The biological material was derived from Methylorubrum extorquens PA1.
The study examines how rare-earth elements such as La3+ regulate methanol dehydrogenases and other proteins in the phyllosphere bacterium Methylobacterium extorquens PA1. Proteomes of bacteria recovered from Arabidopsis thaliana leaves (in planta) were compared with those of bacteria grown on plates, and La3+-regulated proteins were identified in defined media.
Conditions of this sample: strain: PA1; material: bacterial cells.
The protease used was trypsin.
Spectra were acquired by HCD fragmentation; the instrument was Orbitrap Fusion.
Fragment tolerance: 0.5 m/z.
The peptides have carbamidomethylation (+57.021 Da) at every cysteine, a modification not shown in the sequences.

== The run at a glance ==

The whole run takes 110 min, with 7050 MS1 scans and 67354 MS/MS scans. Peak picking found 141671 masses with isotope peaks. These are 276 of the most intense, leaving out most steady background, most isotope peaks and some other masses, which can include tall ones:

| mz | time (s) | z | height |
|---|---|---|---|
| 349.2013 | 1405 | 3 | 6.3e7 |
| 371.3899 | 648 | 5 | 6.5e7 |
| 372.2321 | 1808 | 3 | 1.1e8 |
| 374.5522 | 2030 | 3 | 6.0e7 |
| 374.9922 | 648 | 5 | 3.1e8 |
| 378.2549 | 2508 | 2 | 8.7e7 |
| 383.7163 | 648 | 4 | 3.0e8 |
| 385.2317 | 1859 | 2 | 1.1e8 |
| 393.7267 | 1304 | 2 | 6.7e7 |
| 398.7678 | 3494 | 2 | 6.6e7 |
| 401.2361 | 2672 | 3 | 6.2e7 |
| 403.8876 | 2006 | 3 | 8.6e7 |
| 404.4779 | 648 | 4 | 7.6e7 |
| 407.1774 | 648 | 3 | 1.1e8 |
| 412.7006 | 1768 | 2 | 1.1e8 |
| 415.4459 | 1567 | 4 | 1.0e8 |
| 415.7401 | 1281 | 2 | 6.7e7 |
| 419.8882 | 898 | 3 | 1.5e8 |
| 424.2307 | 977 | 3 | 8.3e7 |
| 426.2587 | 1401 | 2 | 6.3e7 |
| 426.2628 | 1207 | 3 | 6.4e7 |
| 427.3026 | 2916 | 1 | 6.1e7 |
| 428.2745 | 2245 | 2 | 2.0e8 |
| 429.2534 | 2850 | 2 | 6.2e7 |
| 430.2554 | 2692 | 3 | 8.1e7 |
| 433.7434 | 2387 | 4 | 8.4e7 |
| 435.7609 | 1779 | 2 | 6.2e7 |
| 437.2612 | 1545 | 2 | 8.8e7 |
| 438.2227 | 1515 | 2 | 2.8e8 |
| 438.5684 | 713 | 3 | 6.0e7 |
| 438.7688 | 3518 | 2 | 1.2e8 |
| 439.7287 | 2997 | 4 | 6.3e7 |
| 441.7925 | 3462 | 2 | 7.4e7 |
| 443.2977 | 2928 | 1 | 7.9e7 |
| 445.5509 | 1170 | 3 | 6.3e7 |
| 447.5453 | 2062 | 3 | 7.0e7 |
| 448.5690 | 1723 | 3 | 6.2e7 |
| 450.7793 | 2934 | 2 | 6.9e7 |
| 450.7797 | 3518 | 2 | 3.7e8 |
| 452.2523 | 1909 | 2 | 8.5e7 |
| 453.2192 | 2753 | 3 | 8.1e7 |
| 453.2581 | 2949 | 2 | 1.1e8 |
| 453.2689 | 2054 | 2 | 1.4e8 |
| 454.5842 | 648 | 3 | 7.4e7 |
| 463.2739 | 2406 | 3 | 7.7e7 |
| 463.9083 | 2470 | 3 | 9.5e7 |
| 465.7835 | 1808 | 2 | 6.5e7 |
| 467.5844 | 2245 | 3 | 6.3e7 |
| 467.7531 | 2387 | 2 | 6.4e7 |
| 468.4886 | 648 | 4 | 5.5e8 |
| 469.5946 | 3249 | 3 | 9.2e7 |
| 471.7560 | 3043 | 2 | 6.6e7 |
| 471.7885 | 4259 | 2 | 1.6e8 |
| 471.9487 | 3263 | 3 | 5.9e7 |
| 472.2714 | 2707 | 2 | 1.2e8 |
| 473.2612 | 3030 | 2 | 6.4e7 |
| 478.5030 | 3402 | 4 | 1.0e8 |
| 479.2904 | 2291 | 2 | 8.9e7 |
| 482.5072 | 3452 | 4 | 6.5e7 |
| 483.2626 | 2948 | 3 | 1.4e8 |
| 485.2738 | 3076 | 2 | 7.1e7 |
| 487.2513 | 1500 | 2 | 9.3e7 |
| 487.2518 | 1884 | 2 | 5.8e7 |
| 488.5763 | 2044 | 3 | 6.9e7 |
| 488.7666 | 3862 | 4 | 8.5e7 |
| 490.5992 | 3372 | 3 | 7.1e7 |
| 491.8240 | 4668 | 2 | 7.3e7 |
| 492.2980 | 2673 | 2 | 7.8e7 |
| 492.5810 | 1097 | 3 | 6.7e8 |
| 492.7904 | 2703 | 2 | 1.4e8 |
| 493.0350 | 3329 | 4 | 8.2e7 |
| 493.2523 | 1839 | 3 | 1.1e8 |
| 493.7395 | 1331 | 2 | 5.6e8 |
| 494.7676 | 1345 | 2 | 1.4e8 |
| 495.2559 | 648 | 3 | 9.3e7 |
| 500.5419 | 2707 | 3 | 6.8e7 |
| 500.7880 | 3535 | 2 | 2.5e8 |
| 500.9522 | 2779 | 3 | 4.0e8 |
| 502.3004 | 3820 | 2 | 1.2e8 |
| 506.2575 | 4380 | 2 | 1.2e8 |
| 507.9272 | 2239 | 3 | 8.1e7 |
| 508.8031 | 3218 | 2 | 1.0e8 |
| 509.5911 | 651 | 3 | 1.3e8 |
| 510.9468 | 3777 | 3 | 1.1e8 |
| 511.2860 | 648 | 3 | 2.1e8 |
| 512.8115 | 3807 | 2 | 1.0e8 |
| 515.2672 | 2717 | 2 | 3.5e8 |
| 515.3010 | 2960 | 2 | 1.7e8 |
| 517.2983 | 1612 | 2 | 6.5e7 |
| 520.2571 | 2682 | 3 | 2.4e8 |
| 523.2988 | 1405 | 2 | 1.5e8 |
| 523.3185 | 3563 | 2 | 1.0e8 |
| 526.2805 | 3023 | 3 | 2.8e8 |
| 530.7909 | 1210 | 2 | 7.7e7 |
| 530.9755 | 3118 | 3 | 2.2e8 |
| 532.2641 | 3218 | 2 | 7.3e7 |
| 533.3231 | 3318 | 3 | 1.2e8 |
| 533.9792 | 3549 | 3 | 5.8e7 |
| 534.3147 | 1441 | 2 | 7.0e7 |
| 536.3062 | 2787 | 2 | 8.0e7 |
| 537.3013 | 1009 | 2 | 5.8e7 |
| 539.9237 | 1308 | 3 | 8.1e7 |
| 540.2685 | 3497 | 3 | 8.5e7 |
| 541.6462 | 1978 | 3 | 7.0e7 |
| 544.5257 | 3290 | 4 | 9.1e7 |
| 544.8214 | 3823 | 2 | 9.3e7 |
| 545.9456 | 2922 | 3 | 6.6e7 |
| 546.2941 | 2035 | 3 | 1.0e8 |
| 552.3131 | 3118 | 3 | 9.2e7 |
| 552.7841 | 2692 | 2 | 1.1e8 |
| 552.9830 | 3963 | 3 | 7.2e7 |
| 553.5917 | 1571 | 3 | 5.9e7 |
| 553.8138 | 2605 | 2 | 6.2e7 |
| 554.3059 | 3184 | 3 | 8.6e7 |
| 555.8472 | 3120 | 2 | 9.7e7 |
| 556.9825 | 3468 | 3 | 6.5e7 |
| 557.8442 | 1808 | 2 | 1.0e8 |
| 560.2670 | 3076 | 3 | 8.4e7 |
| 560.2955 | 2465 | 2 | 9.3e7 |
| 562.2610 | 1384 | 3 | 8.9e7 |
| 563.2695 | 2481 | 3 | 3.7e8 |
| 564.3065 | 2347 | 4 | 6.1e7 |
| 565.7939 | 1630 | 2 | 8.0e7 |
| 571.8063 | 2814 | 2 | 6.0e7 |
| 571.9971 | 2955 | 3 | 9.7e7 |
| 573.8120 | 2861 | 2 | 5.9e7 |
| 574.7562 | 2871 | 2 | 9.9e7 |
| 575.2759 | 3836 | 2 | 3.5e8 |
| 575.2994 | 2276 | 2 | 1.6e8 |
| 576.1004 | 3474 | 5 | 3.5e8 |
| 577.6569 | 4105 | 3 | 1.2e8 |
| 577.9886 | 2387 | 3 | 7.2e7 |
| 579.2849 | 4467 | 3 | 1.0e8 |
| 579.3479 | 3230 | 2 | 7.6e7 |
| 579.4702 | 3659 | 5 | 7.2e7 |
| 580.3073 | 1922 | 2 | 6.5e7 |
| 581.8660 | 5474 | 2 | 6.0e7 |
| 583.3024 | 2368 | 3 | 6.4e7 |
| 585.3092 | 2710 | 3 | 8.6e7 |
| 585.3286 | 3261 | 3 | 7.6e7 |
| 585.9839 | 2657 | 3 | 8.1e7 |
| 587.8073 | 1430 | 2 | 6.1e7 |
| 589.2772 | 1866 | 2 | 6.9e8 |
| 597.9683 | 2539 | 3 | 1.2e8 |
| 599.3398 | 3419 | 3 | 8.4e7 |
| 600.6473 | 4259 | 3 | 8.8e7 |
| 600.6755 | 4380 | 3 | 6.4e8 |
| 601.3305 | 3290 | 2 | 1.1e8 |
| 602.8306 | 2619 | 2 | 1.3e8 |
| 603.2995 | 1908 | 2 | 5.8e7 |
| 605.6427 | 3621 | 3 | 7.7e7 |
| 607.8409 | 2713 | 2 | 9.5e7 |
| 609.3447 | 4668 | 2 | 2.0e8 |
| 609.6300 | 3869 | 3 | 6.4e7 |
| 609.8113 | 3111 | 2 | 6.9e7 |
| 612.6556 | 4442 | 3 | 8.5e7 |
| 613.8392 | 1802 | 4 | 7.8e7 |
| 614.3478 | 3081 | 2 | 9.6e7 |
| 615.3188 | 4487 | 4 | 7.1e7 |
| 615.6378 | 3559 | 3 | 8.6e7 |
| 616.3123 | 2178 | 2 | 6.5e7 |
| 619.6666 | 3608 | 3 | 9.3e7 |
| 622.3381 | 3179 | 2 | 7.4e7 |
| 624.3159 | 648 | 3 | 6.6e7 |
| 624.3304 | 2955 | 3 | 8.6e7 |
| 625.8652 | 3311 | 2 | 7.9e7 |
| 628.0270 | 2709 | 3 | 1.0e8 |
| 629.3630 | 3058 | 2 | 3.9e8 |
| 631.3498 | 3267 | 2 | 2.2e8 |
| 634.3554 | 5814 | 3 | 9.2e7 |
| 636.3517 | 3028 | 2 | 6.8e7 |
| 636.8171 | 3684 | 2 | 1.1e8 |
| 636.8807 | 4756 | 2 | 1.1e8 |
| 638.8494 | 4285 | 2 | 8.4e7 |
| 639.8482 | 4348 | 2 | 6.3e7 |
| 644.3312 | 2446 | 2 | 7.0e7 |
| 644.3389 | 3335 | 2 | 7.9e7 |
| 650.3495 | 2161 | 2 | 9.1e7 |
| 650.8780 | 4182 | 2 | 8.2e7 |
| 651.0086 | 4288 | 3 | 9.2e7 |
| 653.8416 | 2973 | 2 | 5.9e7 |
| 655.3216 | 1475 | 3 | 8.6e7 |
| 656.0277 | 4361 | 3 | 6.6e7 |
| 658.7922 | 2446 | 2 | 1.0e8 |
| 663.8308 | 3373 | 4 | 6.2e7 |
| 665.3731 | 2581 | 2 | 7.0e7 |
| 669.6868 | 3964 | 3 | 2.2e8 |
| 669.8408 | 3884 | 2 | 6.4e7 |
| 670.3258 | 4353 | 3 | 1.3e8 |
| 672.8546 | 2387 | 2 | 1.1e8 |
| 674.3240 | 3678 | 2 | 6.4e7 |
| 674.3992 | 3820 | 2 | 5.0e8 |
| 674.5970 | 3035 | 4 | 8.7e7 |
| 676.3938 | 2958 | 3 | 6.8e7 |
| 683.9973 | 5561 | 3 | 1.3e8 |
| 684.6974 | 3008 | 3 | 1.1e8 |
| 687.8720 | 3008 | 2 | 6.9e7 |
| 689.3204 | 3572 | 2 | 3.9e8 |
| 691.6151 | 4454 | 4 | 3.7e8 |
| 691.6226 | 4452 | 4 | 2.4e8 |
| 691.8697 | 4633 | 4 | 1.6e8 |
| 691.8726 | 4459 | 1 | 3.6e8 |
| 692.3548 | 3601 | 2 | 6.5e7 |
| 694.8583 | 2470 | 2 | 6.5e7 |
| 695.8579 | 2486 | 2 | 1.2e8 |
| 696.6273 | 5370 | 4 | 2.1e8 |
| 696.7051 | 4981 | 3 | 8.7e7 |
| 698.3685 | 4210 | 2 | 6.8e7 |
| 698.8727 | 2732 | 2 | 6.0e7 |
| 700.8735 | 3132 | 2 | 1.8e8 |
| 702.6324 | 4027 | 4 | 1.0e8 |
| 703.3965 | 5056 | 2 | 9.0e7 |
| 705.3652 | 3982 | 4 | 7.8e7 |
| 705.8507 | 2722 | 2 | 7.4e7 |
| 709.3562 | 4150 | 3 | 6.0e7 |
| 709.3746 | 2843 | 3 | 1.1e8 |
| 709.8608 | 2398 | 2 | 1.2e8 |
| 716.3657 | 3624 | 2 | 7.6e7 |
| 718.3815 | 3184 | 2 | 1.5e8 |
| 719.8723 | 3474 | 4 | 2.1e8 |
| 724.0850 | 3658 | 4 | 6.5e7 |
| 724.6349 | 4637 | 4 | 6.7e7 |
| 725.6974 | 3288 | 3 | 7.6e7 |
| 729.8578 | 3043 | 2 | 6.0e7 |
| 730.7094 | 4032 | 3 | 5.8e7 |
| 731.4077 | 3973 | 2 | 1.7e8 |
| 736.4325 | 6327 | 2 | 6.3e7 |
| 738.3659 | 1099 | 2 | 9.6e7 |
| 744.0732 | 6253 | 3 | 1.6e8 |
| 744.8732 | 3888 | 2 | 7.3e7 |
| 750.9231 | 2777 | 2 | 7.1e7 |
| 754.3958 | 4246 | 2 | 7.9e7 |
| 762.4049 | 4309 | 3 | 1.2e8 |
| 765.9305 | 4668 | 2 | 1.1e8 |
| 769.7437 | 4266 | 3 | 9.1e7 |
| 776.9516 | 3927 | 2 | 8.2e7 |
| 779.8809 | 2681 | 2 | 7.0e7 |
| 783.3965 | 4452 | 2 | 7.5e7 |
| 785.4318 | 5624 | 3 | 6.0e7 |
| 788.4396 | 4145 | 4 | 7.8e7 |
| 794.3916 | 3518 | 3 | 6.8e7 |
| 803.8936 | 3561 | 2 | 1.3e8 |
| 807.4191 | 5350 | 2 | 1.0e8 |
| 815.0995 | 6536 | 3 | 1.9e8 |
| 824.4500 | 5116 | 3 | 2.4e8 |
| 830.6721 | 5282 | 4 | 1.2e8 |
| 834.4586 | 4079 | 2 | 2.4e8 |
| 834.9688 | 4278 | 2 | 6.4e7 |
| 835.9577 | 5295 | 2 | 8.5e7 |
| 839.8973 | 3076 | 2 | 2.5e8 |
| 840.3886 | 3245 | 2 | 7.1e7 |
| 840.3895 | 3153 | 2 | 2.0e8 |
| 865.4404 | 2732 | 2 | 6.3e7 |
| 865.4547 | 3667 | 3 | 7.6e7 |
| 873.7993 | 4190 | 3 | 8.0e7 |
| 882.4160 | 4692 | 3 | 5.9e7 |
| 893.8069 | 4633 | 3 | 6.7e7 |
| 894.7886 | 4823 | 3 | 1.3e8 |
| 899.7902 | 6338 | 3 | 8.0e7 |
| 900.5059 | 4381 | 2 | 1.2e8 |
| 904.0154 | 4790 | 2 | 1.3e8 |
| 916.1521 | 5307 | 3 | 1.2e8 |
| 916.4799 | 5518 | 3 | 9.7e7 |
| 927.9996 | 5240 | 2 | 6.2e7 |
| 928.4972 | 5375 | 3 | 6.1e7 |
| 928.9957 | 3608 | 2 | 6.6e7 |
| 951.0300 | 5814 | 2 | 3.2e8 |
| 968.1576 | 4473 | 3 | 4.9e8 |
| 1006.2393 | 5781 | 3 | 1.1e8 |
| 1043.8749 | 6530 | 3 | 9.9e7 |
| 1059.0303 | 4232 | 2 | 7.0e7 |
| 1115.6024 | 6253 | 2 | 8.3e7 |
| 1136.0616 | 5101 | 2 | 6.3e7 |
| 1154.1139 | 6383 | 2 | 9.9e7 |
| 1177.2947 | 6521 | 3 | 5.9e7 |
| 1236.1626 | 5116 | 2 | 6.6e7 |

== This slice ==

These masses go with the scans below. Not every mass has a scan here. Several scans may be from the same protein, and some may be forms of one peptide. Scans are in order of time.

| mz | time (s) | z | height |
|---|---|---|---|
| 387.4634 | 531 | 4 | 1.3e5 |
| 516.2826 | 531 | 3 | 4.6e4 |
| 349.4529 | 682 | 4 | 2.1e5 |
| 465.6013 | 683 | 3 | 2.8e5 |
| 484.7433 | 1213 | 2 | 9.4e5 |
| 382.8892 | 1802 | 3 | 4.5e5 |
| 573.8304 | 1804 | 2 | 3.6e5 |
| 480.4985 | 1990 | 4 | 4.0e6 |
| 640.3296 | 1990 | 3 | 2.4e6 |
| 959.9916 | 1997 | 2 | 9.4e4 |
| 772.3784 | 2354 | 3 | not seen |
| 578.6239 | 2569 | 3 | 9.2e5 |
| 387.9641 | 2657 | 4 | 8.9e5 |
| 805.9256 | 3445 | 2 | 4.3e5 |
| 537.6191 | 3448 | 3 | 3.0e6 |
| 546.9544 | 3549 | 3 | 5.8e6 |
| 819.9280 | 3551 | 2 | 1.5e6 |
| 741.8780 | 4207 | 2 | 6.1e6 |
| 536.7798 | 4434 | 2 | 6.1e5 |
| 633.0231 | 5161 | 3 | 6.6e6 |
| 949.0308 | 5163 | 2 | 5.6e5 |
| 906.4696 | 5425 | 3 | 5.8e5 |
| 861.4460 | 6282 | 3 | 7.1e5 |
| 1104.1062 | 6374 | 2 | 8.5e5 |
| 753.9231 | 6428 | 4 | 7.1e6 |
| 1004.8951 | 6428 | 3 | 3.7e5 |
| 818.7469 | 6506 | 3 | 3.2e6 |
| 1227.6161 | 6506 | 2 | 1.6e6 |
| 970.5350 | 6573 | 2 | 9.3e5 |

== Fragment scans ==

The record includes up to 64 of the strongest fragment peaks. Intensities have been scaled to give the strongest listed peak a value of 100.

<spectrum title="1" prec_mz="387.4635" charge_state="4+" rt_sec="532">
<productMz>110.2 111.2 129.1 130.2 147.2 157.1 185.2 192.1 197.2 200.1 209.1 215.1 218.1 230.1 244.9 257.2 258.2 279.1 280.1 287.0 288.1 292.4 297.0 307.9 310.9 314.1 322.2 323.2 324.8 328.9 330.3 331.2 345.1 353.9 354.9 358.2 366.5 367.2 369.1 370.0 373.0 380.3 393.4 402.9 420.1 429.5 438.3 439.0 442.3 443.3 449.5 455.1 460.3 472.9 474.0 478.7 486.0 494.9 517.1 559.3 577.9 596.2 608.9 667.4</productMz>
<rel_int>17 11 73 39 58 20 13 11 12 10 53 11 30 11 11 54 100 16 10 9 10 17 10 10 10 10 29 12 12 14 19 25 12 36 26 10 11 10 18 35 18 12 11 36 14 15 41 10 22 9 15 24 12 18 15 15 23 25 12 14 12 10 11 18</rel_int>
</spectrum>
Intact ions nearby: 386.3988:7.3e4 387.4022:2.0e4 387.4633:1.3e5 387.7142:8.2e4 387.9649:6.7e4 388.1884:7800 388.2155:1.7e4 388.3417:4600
Fragment annotation: 129.1 -> y1-18; 147.2 -> y1; 157.1 -> a2; 185.2 -> b2; 197.2 -> b4(2+); 218.1 -> y2; 322.2 -> b3; 331.2 -> y3; 380.3 -> b7(2+); 460.3 -> y4; 494.9 -> b9(2+); 559.3 -> y5; 577.9 -> y10(2+); 608.9 -> b11(2+)
Candidate: LAHATKHNDVELAK, very strong, 99%
From: ATP-dependent Clp protease ATP-binding subunit ClpX (clpX, A9W5F6, Methylorubrum extorquens)

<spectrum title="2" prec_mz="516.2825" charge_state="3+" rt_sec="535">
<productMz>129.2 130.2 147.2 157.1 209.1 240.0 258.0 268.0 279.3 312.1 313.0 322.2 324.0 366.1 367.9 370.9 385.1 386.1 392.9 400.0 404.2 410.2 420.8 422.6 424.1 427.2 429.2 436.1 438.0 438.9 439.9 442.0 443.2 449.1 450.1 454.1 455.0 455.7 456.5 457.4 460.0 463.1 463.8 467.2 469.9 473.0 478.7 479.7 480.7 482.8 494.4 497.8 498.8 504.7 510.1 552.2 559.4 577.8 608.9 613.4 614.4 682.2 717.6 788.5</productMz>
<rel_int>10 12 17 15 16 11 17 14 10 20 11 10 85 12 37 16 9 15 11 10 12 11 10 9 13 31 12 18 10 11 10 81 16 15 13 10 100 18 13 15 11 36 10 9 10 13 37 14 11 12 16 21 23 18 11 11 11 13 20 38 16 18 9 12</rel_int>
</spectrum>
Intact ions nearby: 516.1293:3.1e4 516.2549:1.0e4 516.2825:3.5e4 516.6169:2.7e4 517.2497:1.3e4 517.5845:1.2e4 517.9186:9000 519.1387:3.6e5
The same neutral mass as scan 1, at another charge and at about the same time. The peaks in common include that scan's b3, b11(2+), y1, y5 and y10(2+).
Fragment annotation: 147.2 -> y1; 322.2 -> b3; 455.0 -> y12(3+); 463.1 -> y8(2+); 478.7 -> y13(3+); 494.4 -> b5; 559.4 -> y5; 577.8 -> y10(2+); 608.9 -> b11(2+); 613.4 -> y11(2+); 682.2 -> y12(2+); 717.6 -> y13(2+); 788.5 -> y7
Candidate: LAHATKHNDVELAK, very strong, 99%
From: ATP-dependent Clp protease ATP-binding subunit ClpX (clpX, A9W5F6, Methylorubrum extorquens)

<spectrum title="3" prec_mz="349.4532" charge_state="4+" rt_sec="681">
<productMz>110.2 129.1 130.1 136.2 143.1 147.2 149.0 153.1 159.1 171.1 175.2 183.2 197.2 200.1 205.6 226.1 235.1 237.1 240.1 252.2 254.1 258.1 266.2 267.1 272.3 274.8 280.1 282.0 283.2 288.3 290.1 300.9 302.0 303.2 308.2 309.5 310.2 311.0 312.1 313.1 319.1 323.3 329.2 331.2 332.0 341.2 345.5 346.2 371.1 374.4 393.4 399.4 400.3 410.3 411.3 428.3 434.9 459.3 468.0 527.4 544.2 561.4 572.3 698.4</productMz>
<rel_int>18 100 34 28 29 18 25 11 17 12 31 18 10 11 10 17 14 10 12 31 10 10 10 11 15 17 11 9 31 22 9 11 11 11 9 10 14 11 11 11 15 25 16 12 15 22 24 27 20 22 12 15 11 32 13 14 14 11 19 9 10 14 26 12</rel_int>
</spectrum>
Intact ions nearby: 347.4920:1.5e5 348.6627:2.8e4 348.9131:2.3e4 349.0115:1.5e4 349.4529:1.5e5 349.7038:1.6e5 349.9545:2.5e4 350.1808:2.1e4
Fragment annotation: 110.2 -> imm(H); 129.1 -> y1-18; 136.2 -> imm(Y); 147.2 -> y1; 310.2 -> y2; 341.2 -> b3; 399.4 -> y6(2+); 410.3 -> b4-18; 428.3 -> b4; 434.9 -> y7(2+); 527.4 -> b5; 561.4 -> y4; 698.4 -> y5
Candidate: KVLSVAVHNHYK, very strong, 99%
From: ATP-dependent Clp protease ATP-binding subunit ClpX (clpX, A9W5F6, Methylorubrum extorquens)

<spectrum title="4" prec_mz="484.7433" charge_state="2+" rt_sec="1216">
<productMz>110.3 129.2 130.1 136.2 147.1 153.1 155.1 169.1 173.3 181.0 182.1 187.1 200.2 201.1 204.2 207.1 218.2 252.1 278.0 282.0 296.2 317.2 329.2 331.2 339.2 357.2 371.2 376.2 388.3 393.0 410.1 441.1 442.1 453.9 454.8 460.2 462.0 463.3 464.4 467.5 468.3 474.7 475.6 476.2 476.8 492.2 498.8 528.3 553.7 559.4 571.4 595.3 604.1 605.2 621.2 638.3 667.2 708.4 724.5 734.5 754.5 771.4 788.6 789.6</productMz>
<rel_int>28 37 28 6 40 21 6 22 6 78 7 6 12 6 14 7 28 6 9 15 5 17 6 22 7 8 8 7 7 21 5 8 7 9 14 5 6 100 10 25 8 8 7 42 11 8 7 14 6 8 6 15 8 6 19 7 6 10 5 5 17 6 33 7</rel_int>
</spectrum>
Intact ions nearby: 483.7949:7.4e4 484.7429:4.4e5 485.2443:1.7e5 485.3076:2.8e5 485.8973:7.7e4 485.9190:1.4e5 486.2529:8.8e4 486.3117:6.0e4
Against scan 1, the neutral mass is about 578.35 Da lighter. Recurring here: that scan's y1, y2, y3 and y5.
Fragment annotation: 129.2 -> y1-18; 147.1 -> y1; 153.1 -> a1; 181.0 -> b1; 200.2 -> y2-18; 218.2 -> y2; 331.2 -> y3; 393.0 -> b3-17; 410.1 -> b3; 492.2 -> b4-17; 559.4 -> y5; 621.2 -> b5-17; 638.3 -> b5; 771.4 -> y7-17; 788.6 -> y7; 789.6 -> y7 13C
Candidate: [+43.0058]-HNDVELAK, strong, 90%
From: ATP-dependent Clp protease ATP-binding subunit ClpX (clpX, A9W5F6, Methylorubrum extorquens)

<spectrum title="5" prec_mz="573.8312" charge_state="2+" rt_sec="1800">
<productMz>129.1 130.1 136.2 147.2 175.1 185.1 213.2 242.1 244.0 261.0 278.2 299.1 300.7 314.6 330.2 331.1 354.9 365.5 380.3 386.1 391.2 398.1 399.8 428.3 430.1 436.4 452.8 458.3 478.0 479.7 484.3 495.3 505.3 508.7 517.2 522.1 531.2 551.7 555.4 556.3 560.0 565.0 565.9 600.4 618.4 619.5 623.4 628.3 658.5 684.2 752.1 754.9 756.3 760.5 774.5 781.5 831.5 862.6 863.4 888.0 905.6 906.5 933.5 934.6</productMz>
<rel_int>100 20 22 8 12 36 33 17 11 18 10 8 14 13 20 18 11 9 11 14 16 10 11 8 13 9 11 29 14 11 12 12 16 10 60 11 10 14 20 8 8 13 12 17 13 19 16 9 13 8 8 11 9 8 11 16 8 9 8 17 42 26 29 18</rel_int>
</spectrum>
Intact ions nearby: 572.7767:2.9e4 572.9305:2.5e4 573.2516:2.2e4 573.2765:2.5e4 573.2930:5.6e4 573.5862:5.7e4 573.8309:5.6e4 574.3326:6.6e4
Fragment annotation: 129.1 -> y1-18; 147.2 -> y1; 242.1 -> b2; 278.2 -> y2; 299.1 -> b3; 391.2 -> y3; 517.2 -> y10(2+); 565.0 -> precursor-18(2+); 756.3 -> b8; 905.6 -> y9; 906.5 -> y9 13C
Candidate: LKGTDAAVIMK, very strong, 99%
From: Precorrin-2 C(20)-methyltransferase (cobI, A0A1S1P351, Methylorubrum extorquens)

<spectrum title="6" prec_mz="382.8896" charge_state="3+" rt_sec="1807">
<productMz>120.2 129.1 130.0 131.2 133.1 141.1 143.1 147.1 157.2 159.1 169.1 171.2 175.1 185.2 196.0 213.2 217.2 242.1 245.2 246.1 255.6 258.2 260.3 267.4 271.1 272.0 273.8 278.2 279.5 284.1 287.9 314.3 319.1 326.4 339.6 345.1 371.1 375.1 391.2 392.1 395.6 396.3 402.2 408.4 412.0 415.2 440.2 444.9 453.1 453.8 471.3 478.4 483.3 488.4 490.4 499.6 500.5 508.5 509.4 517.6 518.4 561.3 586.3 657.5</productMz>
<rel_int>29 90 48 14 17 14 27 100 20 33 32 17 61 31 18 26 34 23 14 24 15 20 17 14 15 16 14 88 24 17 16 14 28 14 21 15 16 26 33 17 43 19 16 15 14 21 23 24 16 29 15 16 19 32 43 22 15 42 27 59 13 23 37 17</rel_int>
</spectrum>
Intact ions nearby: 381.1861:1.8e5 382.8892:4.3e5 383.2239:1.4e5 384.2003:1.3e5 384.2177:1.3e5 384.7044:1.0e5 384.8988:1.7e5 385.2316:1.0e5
The same neutral mass as scan 5, at another charge and at about the same time. Recurring here: that scan's b2, y1, y2, y3 and y10(2+).
Fragment annotation: 129.1 -> y1-18; 147.1 -> y1; 242.1 -> b2; 258.2 -> b5(2+); 278.2 -> y2; 391.2 -> y3; 490.4 -> y4; 517.6 -> y10(2+); 561.3 -> y5; 586.3 -> b6
Candidate: LKGTDAAVIMK, very strong, 99%
From: Precorrin-2 C(20)-methyltransferase (cobI, A0A1S1P351, Methylorubrum extorquens)

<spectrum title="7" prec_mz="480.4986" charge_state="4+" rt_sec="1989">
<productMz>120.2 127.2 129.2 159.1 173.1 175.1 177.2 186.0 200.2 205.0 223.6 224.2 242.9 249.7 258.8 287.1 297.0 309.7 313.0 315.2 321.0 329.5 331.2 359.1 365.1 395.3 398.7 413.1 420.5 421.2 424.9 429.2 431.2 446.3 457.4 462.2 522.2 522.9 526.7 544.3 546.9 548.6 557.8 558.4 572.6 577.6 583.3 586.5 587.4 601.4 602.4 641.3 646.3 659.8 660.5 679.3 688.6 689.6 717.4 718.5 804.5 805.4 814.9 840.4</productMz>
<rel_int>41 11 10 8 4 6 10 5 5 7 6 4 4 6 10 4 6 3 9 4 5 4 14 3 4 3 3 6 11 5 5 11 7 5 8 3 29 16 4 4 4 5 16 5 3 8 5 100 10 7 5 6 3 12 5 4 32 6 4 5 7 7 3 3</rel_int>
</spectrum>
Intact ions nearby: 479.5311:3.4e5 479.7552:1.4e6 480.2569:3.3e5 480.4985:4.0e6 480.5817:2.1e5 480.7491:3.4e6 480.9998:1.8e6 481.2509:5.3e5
Fragment annotation: 120.2 -> imm(F); 175.1 -> y1; 186.0 -> b2; 331.2 -> y2; 429.2 -> y3-17 or y7(2+); 431.2 -> b5; 446.3 -> y3; 522.2 -> y9(2+); 557.8 -> y10(2+); 583.3 -> b7-18; 586.5 -> y11(2+); 601.4 -> b7; 659.8 -> y12(2+); 688.6 -> y13(2+)
Candidate: GKGTSIGFGASVQAPDDRR, very strong, 99%
From: ATP-dependent Clp protease ATP-binding subunit ClpX (clpX, A9W5F6, Methylorubrum extorquens)

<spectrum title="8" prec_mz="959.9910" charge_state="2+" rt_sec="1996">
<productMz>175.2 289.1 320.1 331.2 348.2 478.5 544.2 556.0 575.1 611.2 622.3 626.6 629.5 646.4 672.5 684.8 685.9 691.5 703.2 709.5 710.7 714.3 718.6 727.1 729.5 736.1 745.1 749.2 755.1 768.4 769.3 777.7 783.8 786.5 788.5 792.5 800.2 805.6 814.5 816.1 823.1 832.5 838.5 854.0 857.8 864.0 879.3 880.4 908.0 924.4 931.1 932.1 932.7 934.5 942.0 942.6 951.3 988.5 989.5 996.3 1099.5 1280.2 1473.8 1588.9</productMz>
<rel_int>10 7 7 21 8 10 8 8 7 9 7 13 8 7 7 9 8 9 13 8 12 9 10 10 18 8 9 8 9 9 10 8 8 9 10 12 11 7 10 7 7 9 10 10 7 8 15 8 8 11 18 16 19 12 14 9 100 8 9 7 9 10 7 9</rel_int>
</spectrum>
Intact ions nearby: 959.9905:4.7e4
Fragment annotation: 175.2 -> y1; 331.2 -> y2; 729.5 -> y6; 736.1 -> y14-18(2+); 745.1 -> y14(2+); 788.5 -> b9-17 or y15(2+); 805.6 -> b9; 951.3 -> precursor-18(2+); 1473.8 -> b16; 1588.9 -> b17
Candidate: GKGTSIGFGASVQAPDDRR, very strong, 99%
From: ATP-dependent Clp protease ATP-binding subunit ClpX (clpX, A9W5F6, Methylorubrum extorquens)

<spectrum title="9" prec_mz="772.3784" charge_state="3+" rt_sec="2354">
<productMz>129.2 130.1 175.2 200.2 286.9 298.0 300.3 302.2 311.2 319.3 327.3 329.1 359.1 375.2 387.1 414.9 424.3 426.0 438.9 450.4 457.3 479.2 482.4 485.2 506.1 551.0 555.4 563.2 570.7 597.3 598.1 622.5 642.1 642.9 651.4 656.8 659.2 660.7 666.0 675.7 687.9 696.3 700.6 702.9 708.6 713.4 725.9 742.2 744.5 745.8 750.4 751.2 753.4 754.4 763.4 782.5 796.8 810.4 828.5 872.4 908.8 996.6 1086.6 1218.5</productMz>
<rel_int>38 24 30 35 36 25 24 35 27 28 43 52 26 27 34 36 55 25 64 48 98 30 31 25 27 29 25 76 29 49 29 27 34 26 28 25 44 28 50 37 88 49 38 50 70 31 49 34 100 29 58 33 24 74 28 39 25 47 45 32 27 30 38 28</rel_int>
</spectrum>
Fragment annotation: 129.2 -> y1-18; 200.2 -> y2-18; 414.9 -> b8(2+); 457.3 -> y5; 744.5 -> y8; 750.4 -> b15(2+); 828.5 -> b8; 872.4 -> y10; 996.6 -> b10
Candidate: EGSVRIDAPAETTDGAGETPAAAK isolated at M+1, strong, 90%
From: Precorrin-2 C(20)-methyltransferase (cobI, A0A1S1P351, Methylorubrum extorquens)

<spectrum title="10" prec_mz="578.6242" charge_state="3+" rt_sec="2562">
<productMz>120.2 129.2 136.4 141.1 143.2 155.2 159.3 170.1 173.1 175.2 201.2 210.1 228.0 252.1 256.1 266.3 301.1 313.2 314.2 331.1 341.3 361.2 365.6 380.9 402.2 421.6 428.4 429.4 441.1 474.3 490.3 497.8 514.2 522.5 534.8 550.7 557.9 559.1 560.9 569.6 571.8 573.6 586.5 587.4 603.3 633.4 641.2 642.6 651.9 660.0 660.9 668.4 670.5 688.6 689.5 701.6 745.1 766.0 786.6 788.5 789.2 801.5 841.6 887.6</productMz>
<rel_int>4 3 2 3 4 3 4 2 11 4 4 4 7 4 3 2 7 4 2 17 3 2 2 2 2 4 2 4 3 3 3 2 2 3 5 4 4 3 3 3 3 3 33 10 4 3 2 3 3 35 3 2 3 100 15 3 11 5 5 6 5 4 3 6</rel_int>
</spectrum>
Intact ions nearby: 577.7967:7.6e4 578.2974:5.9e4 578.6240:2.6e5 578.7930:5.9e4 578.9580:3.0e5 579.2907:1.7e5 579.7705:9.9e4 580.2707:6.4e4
Against scan 7, the neutral mass is about 185.11 Da lighter. Shared peaks include that scan's y1, y2, y11(2+), y12(2+) and y13(2+).
Fragment annotation: 120.2 -> imm(F); 175.2 -> y1; 331.1 -> y2; 586.5 -> y11(2+); 660.0 -> y12(2+); 688.6 -> y13(2+); 745.1 -> y14(2+)
Candidate: GTSIGFGASVQAPDDRR, very strong, 99%
From: ATP-dependent Clp protease ATP-binding subunit ClpX (clpX, A9W5F6, Methylorubrum extorquens)

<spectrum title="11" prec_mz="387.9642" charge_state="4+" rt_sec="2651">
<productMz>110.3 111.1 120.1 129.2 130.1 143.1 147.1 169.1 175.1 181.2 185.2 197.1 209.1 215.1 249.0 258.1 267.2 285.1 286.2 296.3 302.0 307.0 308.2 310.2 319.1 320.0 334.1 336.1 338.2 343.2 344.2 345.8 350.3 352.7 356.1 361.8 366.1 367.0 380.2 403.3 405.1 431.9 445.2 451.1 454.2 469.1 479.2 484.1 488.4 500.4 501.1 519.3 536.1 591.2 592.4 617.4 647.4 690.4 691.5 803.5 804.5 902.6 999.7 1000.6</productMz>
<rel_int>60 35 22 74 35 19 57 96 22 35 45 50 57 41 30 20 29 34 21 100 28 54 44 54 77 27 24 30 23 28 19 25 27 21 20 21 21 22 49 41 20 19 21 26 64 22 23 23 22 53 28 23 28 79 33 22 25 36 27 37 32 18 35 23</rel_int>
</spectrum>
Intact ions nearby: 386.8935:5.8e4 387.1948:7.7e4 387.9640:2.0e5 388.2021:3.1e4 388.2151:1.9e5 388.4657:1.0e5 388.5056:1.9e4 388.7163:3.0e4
Fragment annotation: 110.3 -> imm(H); 120.1 -> imm(F); 129.2 -> y1-18; 147.1 -> y1; 185.2 -> a2; 307.0 -> y2; 334.1 -> y8(3+); 345.8 -> y5(2+); 366.1 -> b10(3+); 403.3 -> y10(3+); 454.2 -> y3; 479.2 -> b4; 484.1 -> y12(3+); 500.4 -> y8(2+); 536.1 -> y9(2+); 591.2 -> y4; 592.4 -> y4 13C; 647.4 -> b6; 690.4 -> y5; 803.5 -> y6; 902.6 -> y7; 999.7 -> y8; 1000.6 -> y8 13C
Candidate: VLEHAPVLVHFCK, very strong, 99%
From: Precorrin-2 C(20)-methyltransferase (cobI, A0A1S1P351, Methylorubrum extorquens)

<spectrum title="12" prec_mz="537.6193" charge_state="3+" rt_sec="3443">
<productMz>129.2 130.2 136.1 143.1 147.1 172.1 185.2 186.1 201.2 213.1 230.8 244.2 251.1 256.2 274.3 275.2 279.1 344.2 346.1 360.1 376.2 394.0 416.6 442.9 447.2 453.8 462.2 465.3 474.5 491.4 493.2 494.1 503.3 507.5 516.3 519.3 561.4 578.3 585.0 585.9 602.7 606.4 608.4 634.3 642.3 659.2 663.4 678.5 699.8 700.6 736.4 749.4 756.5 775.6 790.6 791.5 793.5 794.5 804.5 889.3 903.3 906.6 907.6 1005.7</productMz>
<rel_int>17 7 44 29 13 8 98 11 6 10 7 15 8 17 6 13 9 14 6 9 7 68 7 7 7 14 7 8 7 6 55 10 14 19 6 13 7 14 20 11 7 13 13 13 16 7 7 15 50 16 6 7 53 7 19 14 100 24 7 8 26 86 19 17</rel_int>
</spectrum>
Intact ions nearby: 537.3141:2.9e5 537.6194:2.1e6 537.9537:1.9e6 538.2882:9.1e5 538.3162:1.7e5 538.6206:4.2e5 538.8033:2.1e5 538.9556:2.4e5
Fragment annotation: 129.2 -> y1-18; 136.1 -> imm(Y); 147.1 -> y1; 185.2 -> a2; 213.1 -> b2; 275.2 -> y2; 453.8 -> y8(2+); 493.2 -> y4; 494.1 -> y4 13C; 503.3 -> y9(2+); 585.0 -> y10(2+); 606.4 -> b5; 608.4 -> y5; 642.3 -> y11(2+); 699.8 -> y12(2+); 736.4 -> y6; 756.5 -> y13(2+); 775.6 -> y7-18; 793.5 -> y7; 794.5 -> y7 13C; 906.6 -> y8; 907.6 -> y8 13C; 1005.7 -> y9
Candidate: VLDDYVIGQDFAKK, very strong, 99%
From: ATP-dependent Clp protease ATP-binding subunit ClpX (clpX, A9W5F6, Methylorubrum extorquens)

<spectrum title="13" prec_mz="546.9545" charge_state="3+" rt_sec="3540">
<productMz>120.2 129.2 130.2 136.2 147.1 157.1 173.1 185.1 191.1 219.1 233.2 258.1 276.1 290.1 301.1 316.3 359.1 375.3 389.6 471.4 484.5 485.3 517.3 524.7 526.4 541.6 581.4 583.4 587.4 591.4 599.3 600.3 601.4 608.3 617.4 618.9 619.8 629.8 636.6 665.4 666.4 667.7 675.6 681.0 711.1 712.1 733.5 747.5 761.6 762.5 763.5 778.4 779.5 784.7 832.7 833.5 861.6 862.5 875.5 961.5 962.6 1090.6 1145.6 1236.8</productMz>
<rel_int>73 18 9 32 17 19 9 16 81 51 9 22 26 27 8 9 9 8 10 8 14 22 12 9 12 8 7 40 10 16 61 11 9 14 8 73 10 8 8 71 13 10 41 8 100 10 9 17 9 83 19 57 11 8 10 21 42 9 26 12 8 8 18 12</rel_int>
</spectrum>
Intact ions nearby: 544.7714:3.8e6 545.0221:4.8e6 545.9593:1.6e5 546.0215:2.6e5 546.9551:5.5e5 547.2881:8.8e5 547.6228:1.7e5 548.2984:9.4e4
Fragment annotation: 120.2 -> imm(F); 136.2 -> imm(Y); 147.1 -> y1; 185.1 -> b3(2+); 389.6 -> y7(2+); 581.4 -> b5-18; 599.3 -> b5; 600.3 -> b5 13C; 608.3 -> y5; 629.8 -> b11-17(2+); 665.4 -> y6; 666.4 -> y6 13C; 762.5 -> b6; 763.5 -> b6 13C; 778.4 -> y7; 779.5 -> y7 13C; 861.6 -> b7; 862.5 -> b7 13C
Candidate: RVLDDYVIGQDFAK, very strong, 99%
From: ATP-dependent Clp protease ATP-binding subunit ClpX (clpX, A9W5F6, Methylorubrum extorquens)

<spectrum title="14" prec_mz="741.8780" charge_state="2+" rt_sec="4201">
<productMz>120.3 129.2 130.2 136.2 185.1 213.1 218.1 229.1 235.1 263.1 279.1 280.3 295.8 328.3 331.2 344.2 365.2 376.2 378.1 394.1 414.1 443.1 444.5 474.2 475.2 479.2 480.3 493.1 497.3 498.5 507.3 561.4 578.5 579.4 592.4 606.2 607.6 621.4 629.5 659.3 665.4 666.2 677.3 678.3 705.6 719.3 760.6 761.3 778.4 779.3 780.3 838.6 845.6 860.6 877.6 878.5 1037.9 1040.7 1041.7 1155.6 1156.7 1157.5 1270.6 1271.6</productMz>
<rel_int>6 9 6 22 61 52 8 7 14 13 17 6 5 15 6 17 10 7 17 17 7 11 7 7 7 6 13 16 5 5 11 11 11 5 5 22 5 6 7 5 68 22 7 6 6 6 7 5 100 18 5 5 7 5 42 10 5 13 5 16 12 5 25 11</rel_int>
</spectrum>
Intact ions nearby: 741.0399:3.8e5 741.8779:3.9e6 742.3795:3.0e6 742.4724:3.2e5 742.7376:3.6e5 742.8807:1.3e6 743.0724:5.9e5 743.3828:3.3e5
Against scan 12, the neutral mass is about 128.09 Da lighter. The peaks in common include scan 12's b2 and b5. Shifted by that mass: scan 12's y4 to 365.2 (y3 here), y5 to 480.3 (y4 here), y7 to 665.4 (y6 here), y8 to 778.4 (y7 here), y9 to 877.6 (y8 here).
Fragment annotation: 129.2 -> y1-18; 136.2 -> imm(Y); 185.1 -> a2; 213.1 -> b2; 218.1 -> y2; 328.3 -> b3; 365.2 -> y3; 443.1 -> b4; 480.3 -> y4; 578.5 -> y10(2+); 606.2 -> b5; 665.4 -> y6; 666.2 -> y6 13C; 677.3 -> a6; 760.6 -> y7-18; 778.4 -> y7; 779.3 -> y7 13C; 860.6 -> y8-17; 877.6 -> y8; 878.5 -> y8 13C; 1040.7 -> y9; 1041.7 -> y9 13C; 1155.6 -> y10; 1156.7 -> y10 13C; 1270.6 -> y11; 1271.6 -> y11 13C
Candidate: VLDDYVIGQDFAK, very strong, 99%
From: ATP-dependent Clp protease ATP-binding subunit ClpX (clpX, A9W5F6, Methylorubrum extorquens)

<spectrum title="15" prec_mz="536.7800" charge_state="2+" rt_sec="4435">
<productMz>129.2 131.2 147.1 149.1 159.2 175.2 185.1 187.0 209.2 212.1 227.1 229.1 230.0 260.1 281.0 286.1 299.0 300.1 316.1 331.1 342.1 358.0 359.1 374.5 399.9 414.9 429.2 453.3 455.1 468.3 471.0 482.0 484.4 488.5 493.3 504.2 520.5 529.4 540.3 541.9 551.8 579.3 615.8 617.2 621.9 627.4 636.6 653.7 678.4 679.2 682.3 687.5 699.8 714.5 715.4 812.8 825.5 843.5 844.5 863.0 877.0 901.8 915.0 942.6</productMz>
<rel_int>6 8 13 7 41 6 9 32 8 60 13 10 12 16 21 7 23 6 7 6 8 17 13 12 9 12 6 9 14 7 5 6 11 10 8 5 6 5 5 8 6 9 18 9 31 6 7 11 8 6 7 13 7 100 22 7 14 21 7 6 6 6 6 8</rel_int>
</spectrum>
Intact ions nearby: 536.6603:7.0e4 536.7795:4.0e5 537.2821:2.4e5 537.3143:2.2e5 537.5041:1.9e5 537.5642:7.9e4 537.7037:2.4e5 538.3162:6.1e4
Fragment annotation: 129.2 -> y1-18; 131.2 -> b1; 147.1 -> y1; 212.1 -> b2-18; 230.0 -> b2; 260.1 -> y2; 331.1 -> a3; 358.0 -> y6(2+); 488.5 -> y4; 617.2 -> y5; 682.3 -> b6-18; 714.5 -> y6; 715.4 -> y6 13C; 825.5 -> y7-18; 843.5 -> y7; 844.5 -> y7 13C; 942.6 -> y8
Candidate: [+43.0058]-SVEPEDLLK, strong, 85%
From: ATP-dependent Clp protease ATP-binding subunit ClpX (clpX, A9W5F6, Methylorubrum extorquens)

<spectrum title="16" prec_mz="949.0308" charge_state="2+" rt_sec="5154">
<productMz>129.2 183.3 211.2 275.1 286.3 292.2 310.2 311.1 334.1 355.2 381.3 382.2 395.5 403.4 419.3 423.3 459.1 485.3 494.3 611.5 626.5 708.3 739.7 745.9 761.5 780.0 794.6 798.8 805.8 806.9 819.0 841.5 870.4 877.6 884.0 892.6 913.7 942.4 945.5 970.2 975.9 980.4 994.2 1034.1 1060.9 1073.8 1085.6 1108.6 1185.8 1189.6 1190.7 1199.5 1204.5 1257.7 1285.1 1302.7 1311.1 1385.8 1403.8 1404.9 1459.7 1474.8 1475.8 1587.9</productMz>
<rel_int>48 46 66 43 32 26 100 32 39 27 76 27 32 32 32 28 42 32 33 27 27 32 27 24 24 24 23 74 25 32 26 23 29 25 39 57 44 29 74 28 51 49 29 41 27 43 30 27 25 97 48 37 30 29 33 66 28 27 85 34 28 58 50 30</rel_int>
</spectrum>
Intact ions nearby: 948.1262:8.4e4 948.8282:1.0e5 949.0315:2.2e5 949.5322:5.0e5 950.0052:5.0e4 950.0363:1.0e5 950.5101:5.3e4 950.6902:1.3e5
Fragment annotation: 183.3 -> a2; 211.2 -> b2; 275.1 -> y2; 292.2 -> b3-18; 310.2 -> b3; 423.3 -> b4; 459.1 -> y4; 494.3 -> b5; 708.3 -> b7; 794.6 -> y14(2+); 892.6 -> y16(2+); 945.5 -> y8; 1189.6 -> y10; 1190.7 -> y10 13C; 1302.7 -> y11; 1385.8 -> y12-18; 1403.8 -> y12; 1404.9 -> y12 13C; 1474.8 -> y13; 1475.8 -> y13 13C; 1587.9 -> y14
Candidate: LPVLATLEDLDEEALKK, very strong, 99%
From: ATP-dependent Clp protease ATP-binding subunit ClpX (clpX, A9W5F6, Methylorubrum extorquens)

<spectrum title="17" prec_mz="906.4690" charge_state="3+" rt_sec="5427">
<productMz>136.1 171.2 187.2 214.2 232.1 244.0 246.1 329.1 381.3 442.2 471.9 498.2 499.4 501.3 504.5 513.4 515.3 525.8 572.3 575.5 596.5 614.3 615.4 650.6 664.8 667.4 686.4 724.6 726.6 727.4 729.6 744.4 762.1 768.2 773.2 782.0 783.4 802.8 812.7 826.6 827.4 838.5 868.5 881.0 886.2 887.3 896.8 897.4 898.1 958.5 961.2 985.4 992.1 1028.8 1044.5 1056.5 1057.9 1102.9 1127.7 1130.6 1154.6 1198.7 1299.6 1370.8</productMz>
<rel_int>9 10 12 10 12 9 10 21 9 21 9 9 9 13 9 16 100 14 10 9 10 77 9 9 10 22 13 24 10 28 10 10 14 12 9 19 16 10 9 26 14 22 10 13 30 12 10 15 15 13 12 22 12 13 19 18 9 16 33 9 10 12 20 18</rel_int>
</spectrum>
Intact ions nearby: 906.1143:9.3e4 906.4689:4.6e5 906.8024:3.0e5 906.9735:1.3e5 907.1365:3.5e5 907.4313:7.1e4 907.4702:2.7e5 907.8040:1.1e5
Fragment annotation: 136.1 -> imm(Y); 171.2 -> a2; 232.1 -> y2; 381.3 -> a4; 515.3 -> y5; 596.5 -> y11(2+); 614.3 -> y6; 615.4 -> y6 13C; 726.6 -> y13(2+); 727.4 -> y7; 762.1 -> y14(2+); 826.6 -> y8; 827.4 -> y8 13C; 838.5 -> a8; 881.0 -> b16(2+); 1044.5 -> y10
Candidate: VVPLAEKEDDVAPYFSMVLVPGEGR, very strong, 99%
From: Precorrin-2 C(20)-methyltransferase (cobI, A0A1S1P351, Methylorubrum extorquens)

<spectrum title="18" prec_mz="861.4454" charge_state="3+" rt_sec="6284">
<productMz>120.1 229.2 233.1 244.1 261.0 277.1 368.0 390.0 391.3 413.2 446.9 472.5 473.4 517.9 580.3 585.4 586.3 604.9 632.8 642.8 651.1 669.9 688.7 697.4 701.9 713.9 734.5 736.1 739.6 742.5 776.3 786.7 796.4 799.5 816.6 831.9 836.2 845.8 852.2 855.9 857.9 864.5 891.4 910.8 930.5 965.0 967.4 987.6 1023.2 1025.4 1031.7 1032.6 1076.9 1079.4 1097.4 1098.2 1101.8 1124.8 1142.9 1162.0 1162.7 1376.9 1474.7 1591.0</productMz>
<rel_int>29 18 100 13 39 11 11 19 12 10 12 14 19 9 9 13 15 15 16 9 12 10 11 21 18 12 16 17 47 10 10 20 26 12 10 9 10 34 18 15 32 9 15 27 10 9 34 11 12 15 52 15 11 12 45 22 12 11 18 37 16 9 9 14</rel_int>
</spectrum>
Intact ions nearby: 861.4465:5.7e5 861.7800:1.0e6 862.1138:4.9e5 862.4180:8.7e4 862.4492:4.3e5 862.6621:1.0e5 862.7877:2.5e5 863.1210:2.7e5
Fragment annotation: 120.1 -> imm(F); 233.1 -> a2; 261.0 -> b2; 390.0 -> b3; 473.4 -> y4; 586.3 -> y5; 739.6 -> y13(2+); 786.7 -> y7; 857.9 -> y8; 967.4 -> y17(2+); 1031.7 -> y18(2+); 1097.4 -> y19(2+); 1101.8 -> y10; 1162.0 -> y20(2+); 1376.9 -> y12; 1591.0 -> y14
Candidate: LFEMENVELTFQDEALSLVARK, very strong, 99%
From: ATP-dependent Clp protease ATP-binding subunit ClpX (clpX, A9W5F6, Methylorubrum extorquens)

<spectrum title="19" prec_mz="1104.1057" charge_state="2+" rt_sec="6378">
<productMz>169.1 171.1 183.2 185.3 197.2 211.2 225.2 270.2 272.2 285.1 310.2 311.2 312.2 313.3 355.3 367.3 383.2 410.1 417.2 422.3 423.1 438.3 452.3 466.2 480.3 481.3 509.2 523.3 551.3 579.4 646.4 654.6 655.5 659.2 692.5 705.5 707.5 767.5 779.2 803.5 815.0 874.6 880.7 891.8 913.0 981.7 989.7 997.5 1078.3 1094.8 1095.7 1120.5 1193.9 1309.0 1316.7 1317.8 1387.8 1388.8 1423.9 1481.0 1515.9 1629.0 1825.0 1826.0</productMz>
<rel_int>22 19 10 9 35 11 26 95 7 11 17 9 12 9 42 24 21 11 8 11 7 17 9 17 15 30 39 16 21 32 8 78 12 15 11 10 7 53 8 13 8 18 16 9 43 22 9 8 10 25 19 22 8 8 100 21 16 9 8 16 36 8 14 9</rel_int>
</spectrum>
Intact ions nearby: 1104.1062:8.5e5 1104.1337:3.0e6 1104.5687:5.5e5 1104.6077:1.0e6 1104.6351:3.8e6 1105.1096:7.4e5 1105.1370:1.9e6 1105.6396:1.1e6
Fragment annotation: 272.2 -> y2; 367.3 -> y3-18; 422.3 -> b5-18; 523.3 -> b6-18; 654.6 -> y6; 655.5 -> y6 13C; 767.5 -> y7; 880.7 -> y8; 981.7 -> y9; 989.7 -> y18(2+); 1094.8 -> y10; 1095.7 -> y10 13C; 1193.9 -> y11; 1309.0 -> y12; 1423.9 -> y13; 1481.0 -> y14
Candidate: AGTPITWGDDVLTILPATLPR, very strong, 99%
From: Precorrin-2 C(20)-methyltransferase (cobI, A0A1S1P351, Methylorubrum extorquens)

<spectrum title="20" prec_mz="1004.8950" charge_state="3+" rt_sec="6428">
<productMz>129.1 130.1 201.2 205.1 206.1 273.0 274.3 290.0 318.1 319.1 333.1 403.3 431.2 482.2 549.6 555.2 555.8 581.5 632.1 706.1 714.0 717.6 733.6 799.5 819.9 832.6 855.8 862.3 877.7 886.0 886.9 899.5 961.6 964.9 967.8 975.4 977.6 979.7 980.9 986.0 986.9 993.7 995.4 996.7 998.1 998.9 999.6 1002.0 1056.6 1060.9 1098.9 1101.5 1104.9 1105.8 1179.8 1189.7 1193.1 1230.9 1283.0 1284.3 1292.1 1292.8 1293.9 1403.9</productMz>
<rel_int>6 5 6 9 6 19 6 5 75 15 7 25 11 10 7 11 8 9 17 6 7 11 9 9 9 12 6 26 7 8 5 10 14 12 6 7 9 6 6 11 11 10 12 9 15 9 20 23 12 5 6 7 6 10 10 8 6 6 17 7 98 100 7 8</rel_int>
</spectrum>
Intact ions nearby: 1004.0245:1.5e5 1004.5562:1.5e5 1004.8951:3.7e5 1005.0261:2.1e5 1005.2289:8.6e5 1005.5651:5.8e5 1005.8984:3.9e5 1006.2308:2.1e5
Fragment annotation: 129.1 -> y1-18; 205.1 -> b2; 318.1 -> b3; 431.2 -> b4; 717.6 -> y6; 832.6 -> y7; 899.5 -> y24(3+); 1060.9 -> y9; 1189.7 -> y10; 1292.1 -> y23(2+); 1403.9 -> y12
Candidate: FGLIPEFVGRLPVLATLEDLDEEALKK, strong, 90%
From: ATP-dependent Clp protease ATP-binding subunit ClpX (clpX, A9W5F6, Methylorubrum extorquens)

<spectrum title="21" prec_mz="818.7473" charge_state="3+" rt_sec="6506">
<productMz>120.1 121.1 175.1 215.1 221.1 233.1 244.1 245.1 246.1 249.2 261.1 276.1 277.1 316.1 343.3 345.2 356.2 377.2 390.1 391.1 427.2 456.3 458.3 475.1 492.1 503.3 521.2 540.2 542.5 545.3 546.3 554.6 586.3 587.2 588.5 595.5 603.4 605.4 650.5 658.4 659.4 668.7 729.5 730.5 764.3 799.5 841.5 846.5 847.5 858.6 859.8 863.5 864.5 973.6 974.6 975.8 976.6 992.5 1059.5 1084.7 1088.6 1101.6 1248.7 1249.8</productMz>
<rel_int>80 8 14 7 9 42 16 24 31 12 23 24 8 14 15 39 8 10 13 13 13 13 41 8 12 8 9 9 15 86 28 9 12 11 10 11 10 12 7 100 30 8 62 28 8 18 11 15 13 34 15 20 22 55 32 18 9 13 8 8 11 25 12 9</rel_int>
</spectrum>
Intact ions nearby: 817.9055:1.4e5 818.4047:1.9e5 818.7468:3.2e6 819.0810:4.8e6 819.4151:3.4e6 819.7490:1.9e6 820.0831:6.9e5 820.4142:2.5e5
Relative to scan 18, the neutral mass is about 128.09 Da lighter. Shared peaks include scan 18's b2 and b3. Moved by the same mass: that scan's y4 to 345.2 (y3 here), y5 to 458.3 (y4 here), y7 to 658.4 (y6 here), y8 to 729.5 (y7 here), y10 to 973.6 (y9 here).
Fragment annotation: 120.1 -> imm(F); 175.1 -> y1; 233.1 -> a2; 246.1 -> y2; 261.1 -> b2; 345.2 -> y3; 356.2 -> y7-18(2+); 390.1 -> b3; 458.3 -> y4; 503.3 -> b4-18; 521.2 -> b4; 542.5 -> y10-18(2+); 545.3 -> y5; 546.3 -> y5 13C; 658.4 -> y6; 659.4 -> y6 13C; 729.5 -> y7; 730.5 -> y7 13C; 764.3 -> b6; 841.5 -> y8-17; 846.5 -> y15(2+) or b7-17; 858.6 -> y8; 859.8 -> y8 13C; 863.5 -> b14(2+) or b7; 973.6 -> y9; 974.6 -> y9 13C; 992.5 -> b8; 1084.7 -> y10-17; 1088.6 -> y19-18(2+) or b9-17; 1101.6 -> y10; 1248.7 -> y11; 1249.8 -> y11 13C
Candidate: LFEMENVELTFQDEALSLVAR, very strong, 99%
From: ATP-dependent Clp protease ATP-binding subunit ClpX (clpX, A9W5F6, Methylorubrum extorquens)

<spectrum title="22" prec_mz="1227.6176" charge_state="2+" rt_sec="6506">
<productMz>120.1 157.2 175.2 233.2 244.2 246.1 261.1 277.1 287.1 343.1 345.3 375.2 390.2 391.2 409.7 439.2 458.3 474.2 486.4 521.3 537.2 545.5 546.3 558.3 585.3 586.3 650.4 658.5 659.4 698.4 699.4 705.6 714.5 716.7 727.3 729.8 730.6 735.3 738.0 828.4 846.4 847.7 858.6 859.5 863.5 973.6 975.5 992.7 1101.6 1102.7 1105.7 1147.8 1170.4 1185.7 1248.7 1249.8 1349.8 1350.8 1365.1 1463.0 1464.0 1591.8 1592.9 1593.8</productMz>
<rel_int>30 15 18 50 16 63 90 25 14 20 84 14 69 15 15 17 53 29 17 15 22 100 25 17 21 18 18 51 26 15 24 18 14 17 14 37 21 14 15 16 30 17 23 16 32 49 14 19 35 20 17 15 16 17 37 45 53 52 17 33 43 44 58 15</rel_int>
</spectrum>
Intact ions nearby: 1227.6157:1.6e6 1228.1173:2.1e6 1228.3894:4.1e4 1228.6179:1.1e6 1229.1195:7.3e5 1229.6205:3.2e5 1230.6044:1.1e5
The same neutral mass as scan 21, in a different charge state and at about the same time. Shared peaks include scan 21's y3, y4, y5, y6, y8, y9, y10 and y11.
Fragment annotation: 120.1 -> imm(F); 157.2 -> y1-18; 175.2 -> y1; 233.2 -> a2; 244.2 -> b2-17; 246.1 -> y2; 261.1 -> b2; 345.3 -> y3; 390.2 -> b3; 391.2 -> b3 13C; 458.3 -> y4; 521.3 -> b4; 545.5 -> y5; 650.4 -> b5; 658.5 -> y6; 659.4 -> y6 13C; 846.4 -> b7-17; 858.6 -> y8; 859.5 -> y8 13C; 863.5 -> b7; 973.6 -> y9; 975.5 -> b8-17; 992.7 -> b8; 1101.6 -> y10; 1102.7 -> y10 13C; 1105.7 -> b9; 1248.7 -> y11; 1349.8 -> y12; 1350.8 -> y12 13C; 1463.0 -> y13; 1591.8 -> y14
Candidate: LFEMENVELTFQDEALSLVAR, very strong, 99%
From: ATP-dependent Clp protease ATP-binding subunit ClpX (clpX, A9W5F6, Methylorubrum extorquens)

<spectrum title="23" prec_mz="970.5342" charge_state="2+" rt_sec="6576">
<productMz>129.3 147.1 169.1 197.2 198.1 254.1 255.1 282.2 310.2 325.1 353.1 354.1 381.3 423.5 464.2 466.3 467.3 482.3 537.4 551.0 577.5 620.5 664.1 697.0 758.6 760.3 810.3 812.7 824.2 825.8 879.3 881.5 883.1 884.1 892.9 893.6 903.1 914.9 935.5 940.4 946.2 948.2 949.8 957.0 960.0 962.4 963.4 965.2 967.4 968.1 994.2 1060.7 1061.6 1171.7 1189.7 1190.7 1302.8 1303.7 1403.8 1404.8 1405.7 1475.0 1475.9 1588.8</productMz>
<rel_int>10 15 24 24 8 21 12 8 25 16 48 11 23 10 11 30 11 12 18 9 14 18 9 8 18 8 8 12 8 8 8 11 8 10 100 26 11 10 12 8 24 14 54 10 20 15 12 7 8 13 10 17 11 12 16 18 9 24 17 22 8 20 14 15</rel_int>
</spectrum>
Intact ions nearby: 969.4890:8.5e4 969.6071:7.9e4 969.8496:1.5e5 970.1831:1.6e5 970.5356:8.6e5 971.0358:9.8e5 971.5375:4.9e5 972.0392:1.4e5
Compared with scan 16, the neutral mass is about 43.01 Da heavier. Shared peaks include scan 16's y10, y11, y12, y13 and y16(2+). Shifted by that mass: that scan's b2 to 254.1, b3 to 353.1, b4 to 466.3, b5 to 537.4.
Fragment annotation: 129.3 -> a1 or y1-18; 147.1 -> y1; 254.1 -> b2; 325.1 -> a3; 353.1 -> b3; 354.1 -> b3 13C; 466.3 -> b4; 467.3 -> b4 13C; 537.4 -> b5; 620.5 -> b6-18; 892.9 -> y16(2+); 1060.7 -> y9; 1061.6 -> y9 13C; 1171.7 -> y10-18; 1189.7 -> y10; 1302.8 -> y11; 1403.8 -> y12; 1475.0 -> y13; 1475.9 -> y13 13C
Candidate: [+43.0058]-LPVLATLEDLDEEALKK, strong, 90%
From: ATP-dependent Clp protease ATP-binding subunit ClpX (clpX, A9W5F6, Methylorubrum extorquens)

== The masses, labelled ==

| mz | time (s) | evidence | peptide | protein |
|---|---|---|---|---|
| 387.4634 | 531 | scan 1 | LAHATKHNDVELAK | clpX |
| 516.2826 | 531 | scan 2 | LAHATKHNDVELAK | clpX |
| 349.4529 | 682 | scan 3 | KVLSVAVHNHYK | clpX |
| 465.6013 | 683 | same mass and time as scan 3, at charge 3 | KVLSVAVHNHYK | clpX |
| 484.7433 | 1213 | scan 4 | [+43.0058]-HNDVELAK | clpX |
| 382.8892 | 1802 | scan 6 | LKGTDAAVIMK | cobI |
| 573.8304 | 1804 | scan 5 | LKGTDAAVIMK | cobI |
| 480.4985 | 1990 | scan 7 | GKGTSIGFGASVQAPDDRR | clpX |
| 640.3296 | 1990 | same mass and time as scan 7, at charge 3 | GKGTSIGFGASVQAPDDRR | clpX |
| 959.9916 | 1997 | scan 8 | GKGTSIGFGASVQAPDDRR | clpX |
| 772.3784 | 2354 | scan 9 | EGSVRIDAPAETTDGAGETPAAAK isolated at M+1 | cobI |
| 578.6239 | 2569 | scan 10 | GTSIGFGASVQAPDDRR | clpX |
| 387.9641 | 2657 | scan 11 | VLEHAPVLVHFCK | cobI |
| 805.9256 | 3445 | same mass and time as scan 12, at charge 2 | VLDDYVIGQDFAKK | clpX |
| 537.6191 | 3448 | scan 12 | VLDDYVIGQDFAKK | clpX |
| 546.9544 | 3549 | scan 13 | RVLDDYVIGQDFAK | clpX |
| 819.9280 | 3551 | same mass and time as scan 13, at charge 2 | RVLDDYVIGQDFAK | clpX |
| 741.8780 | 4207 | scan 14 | VLDDYVIGQDFAK | clpX |
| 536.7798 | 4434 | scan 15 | [+43.0058]-SVEPEDLLK | clpX |
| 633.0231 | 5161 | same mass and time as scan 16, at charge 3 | LPVLATLEDLDEEALKK | clpX |
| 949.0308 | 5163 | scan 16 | LPVLATLEDLDEEALKK | clpX |
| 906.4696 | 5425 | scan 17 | VVPLAEKEDDVAPYFSMVLVPGEGR | cobI |
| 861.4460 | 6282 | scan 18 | LFEMENVELTFQDEALSLVARK | clpX |
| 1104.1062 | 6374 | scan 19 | AGTPITWGDDVLTILPATLPR | cobI |
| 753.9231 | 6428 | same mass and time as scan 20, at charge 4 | FGLIPEFVGRLPVLATLEDLDEEALKK | clpX |
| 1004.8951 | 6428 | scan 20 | FGLIPEFVGRLPVLATLEDLDEEALKK | clpX |
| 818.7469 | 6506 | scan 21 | LFEMENVELTFQDEALSLVAR | clpX |
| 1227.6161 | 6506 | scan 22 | LFEMENVELTFQDEALSLVAR | clpX |
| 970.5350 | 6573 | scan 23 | [+43.0058]-LPVLATLEDLDEEALKK | clpX |

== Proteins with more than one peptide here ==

- Scans 1, 2, 3, 4, 7, 8, 10, 12, 13, 14, 15, 16, 18, 20, 21, 22 and 23: 13 peptides of ATP-dependent Clp protease ATP-binding subunit ClpX (clpX, A9W5F6, Methylorubrum extorquens). These scans cover residues 71-96, 98-111, 261-279, 286-321 and 337-358 of its 423 residues.
- Scans 5, 6, 9, 11, 17 and 19: 5 peptides of Precorrin-2 C(20)-methyltransferase (cobI, A0A1S1P351, Methylorubrum extorquens). These scans cover residues 2-25, 49-61, 168-188, 195-205 and 239-263 of its 265 residues.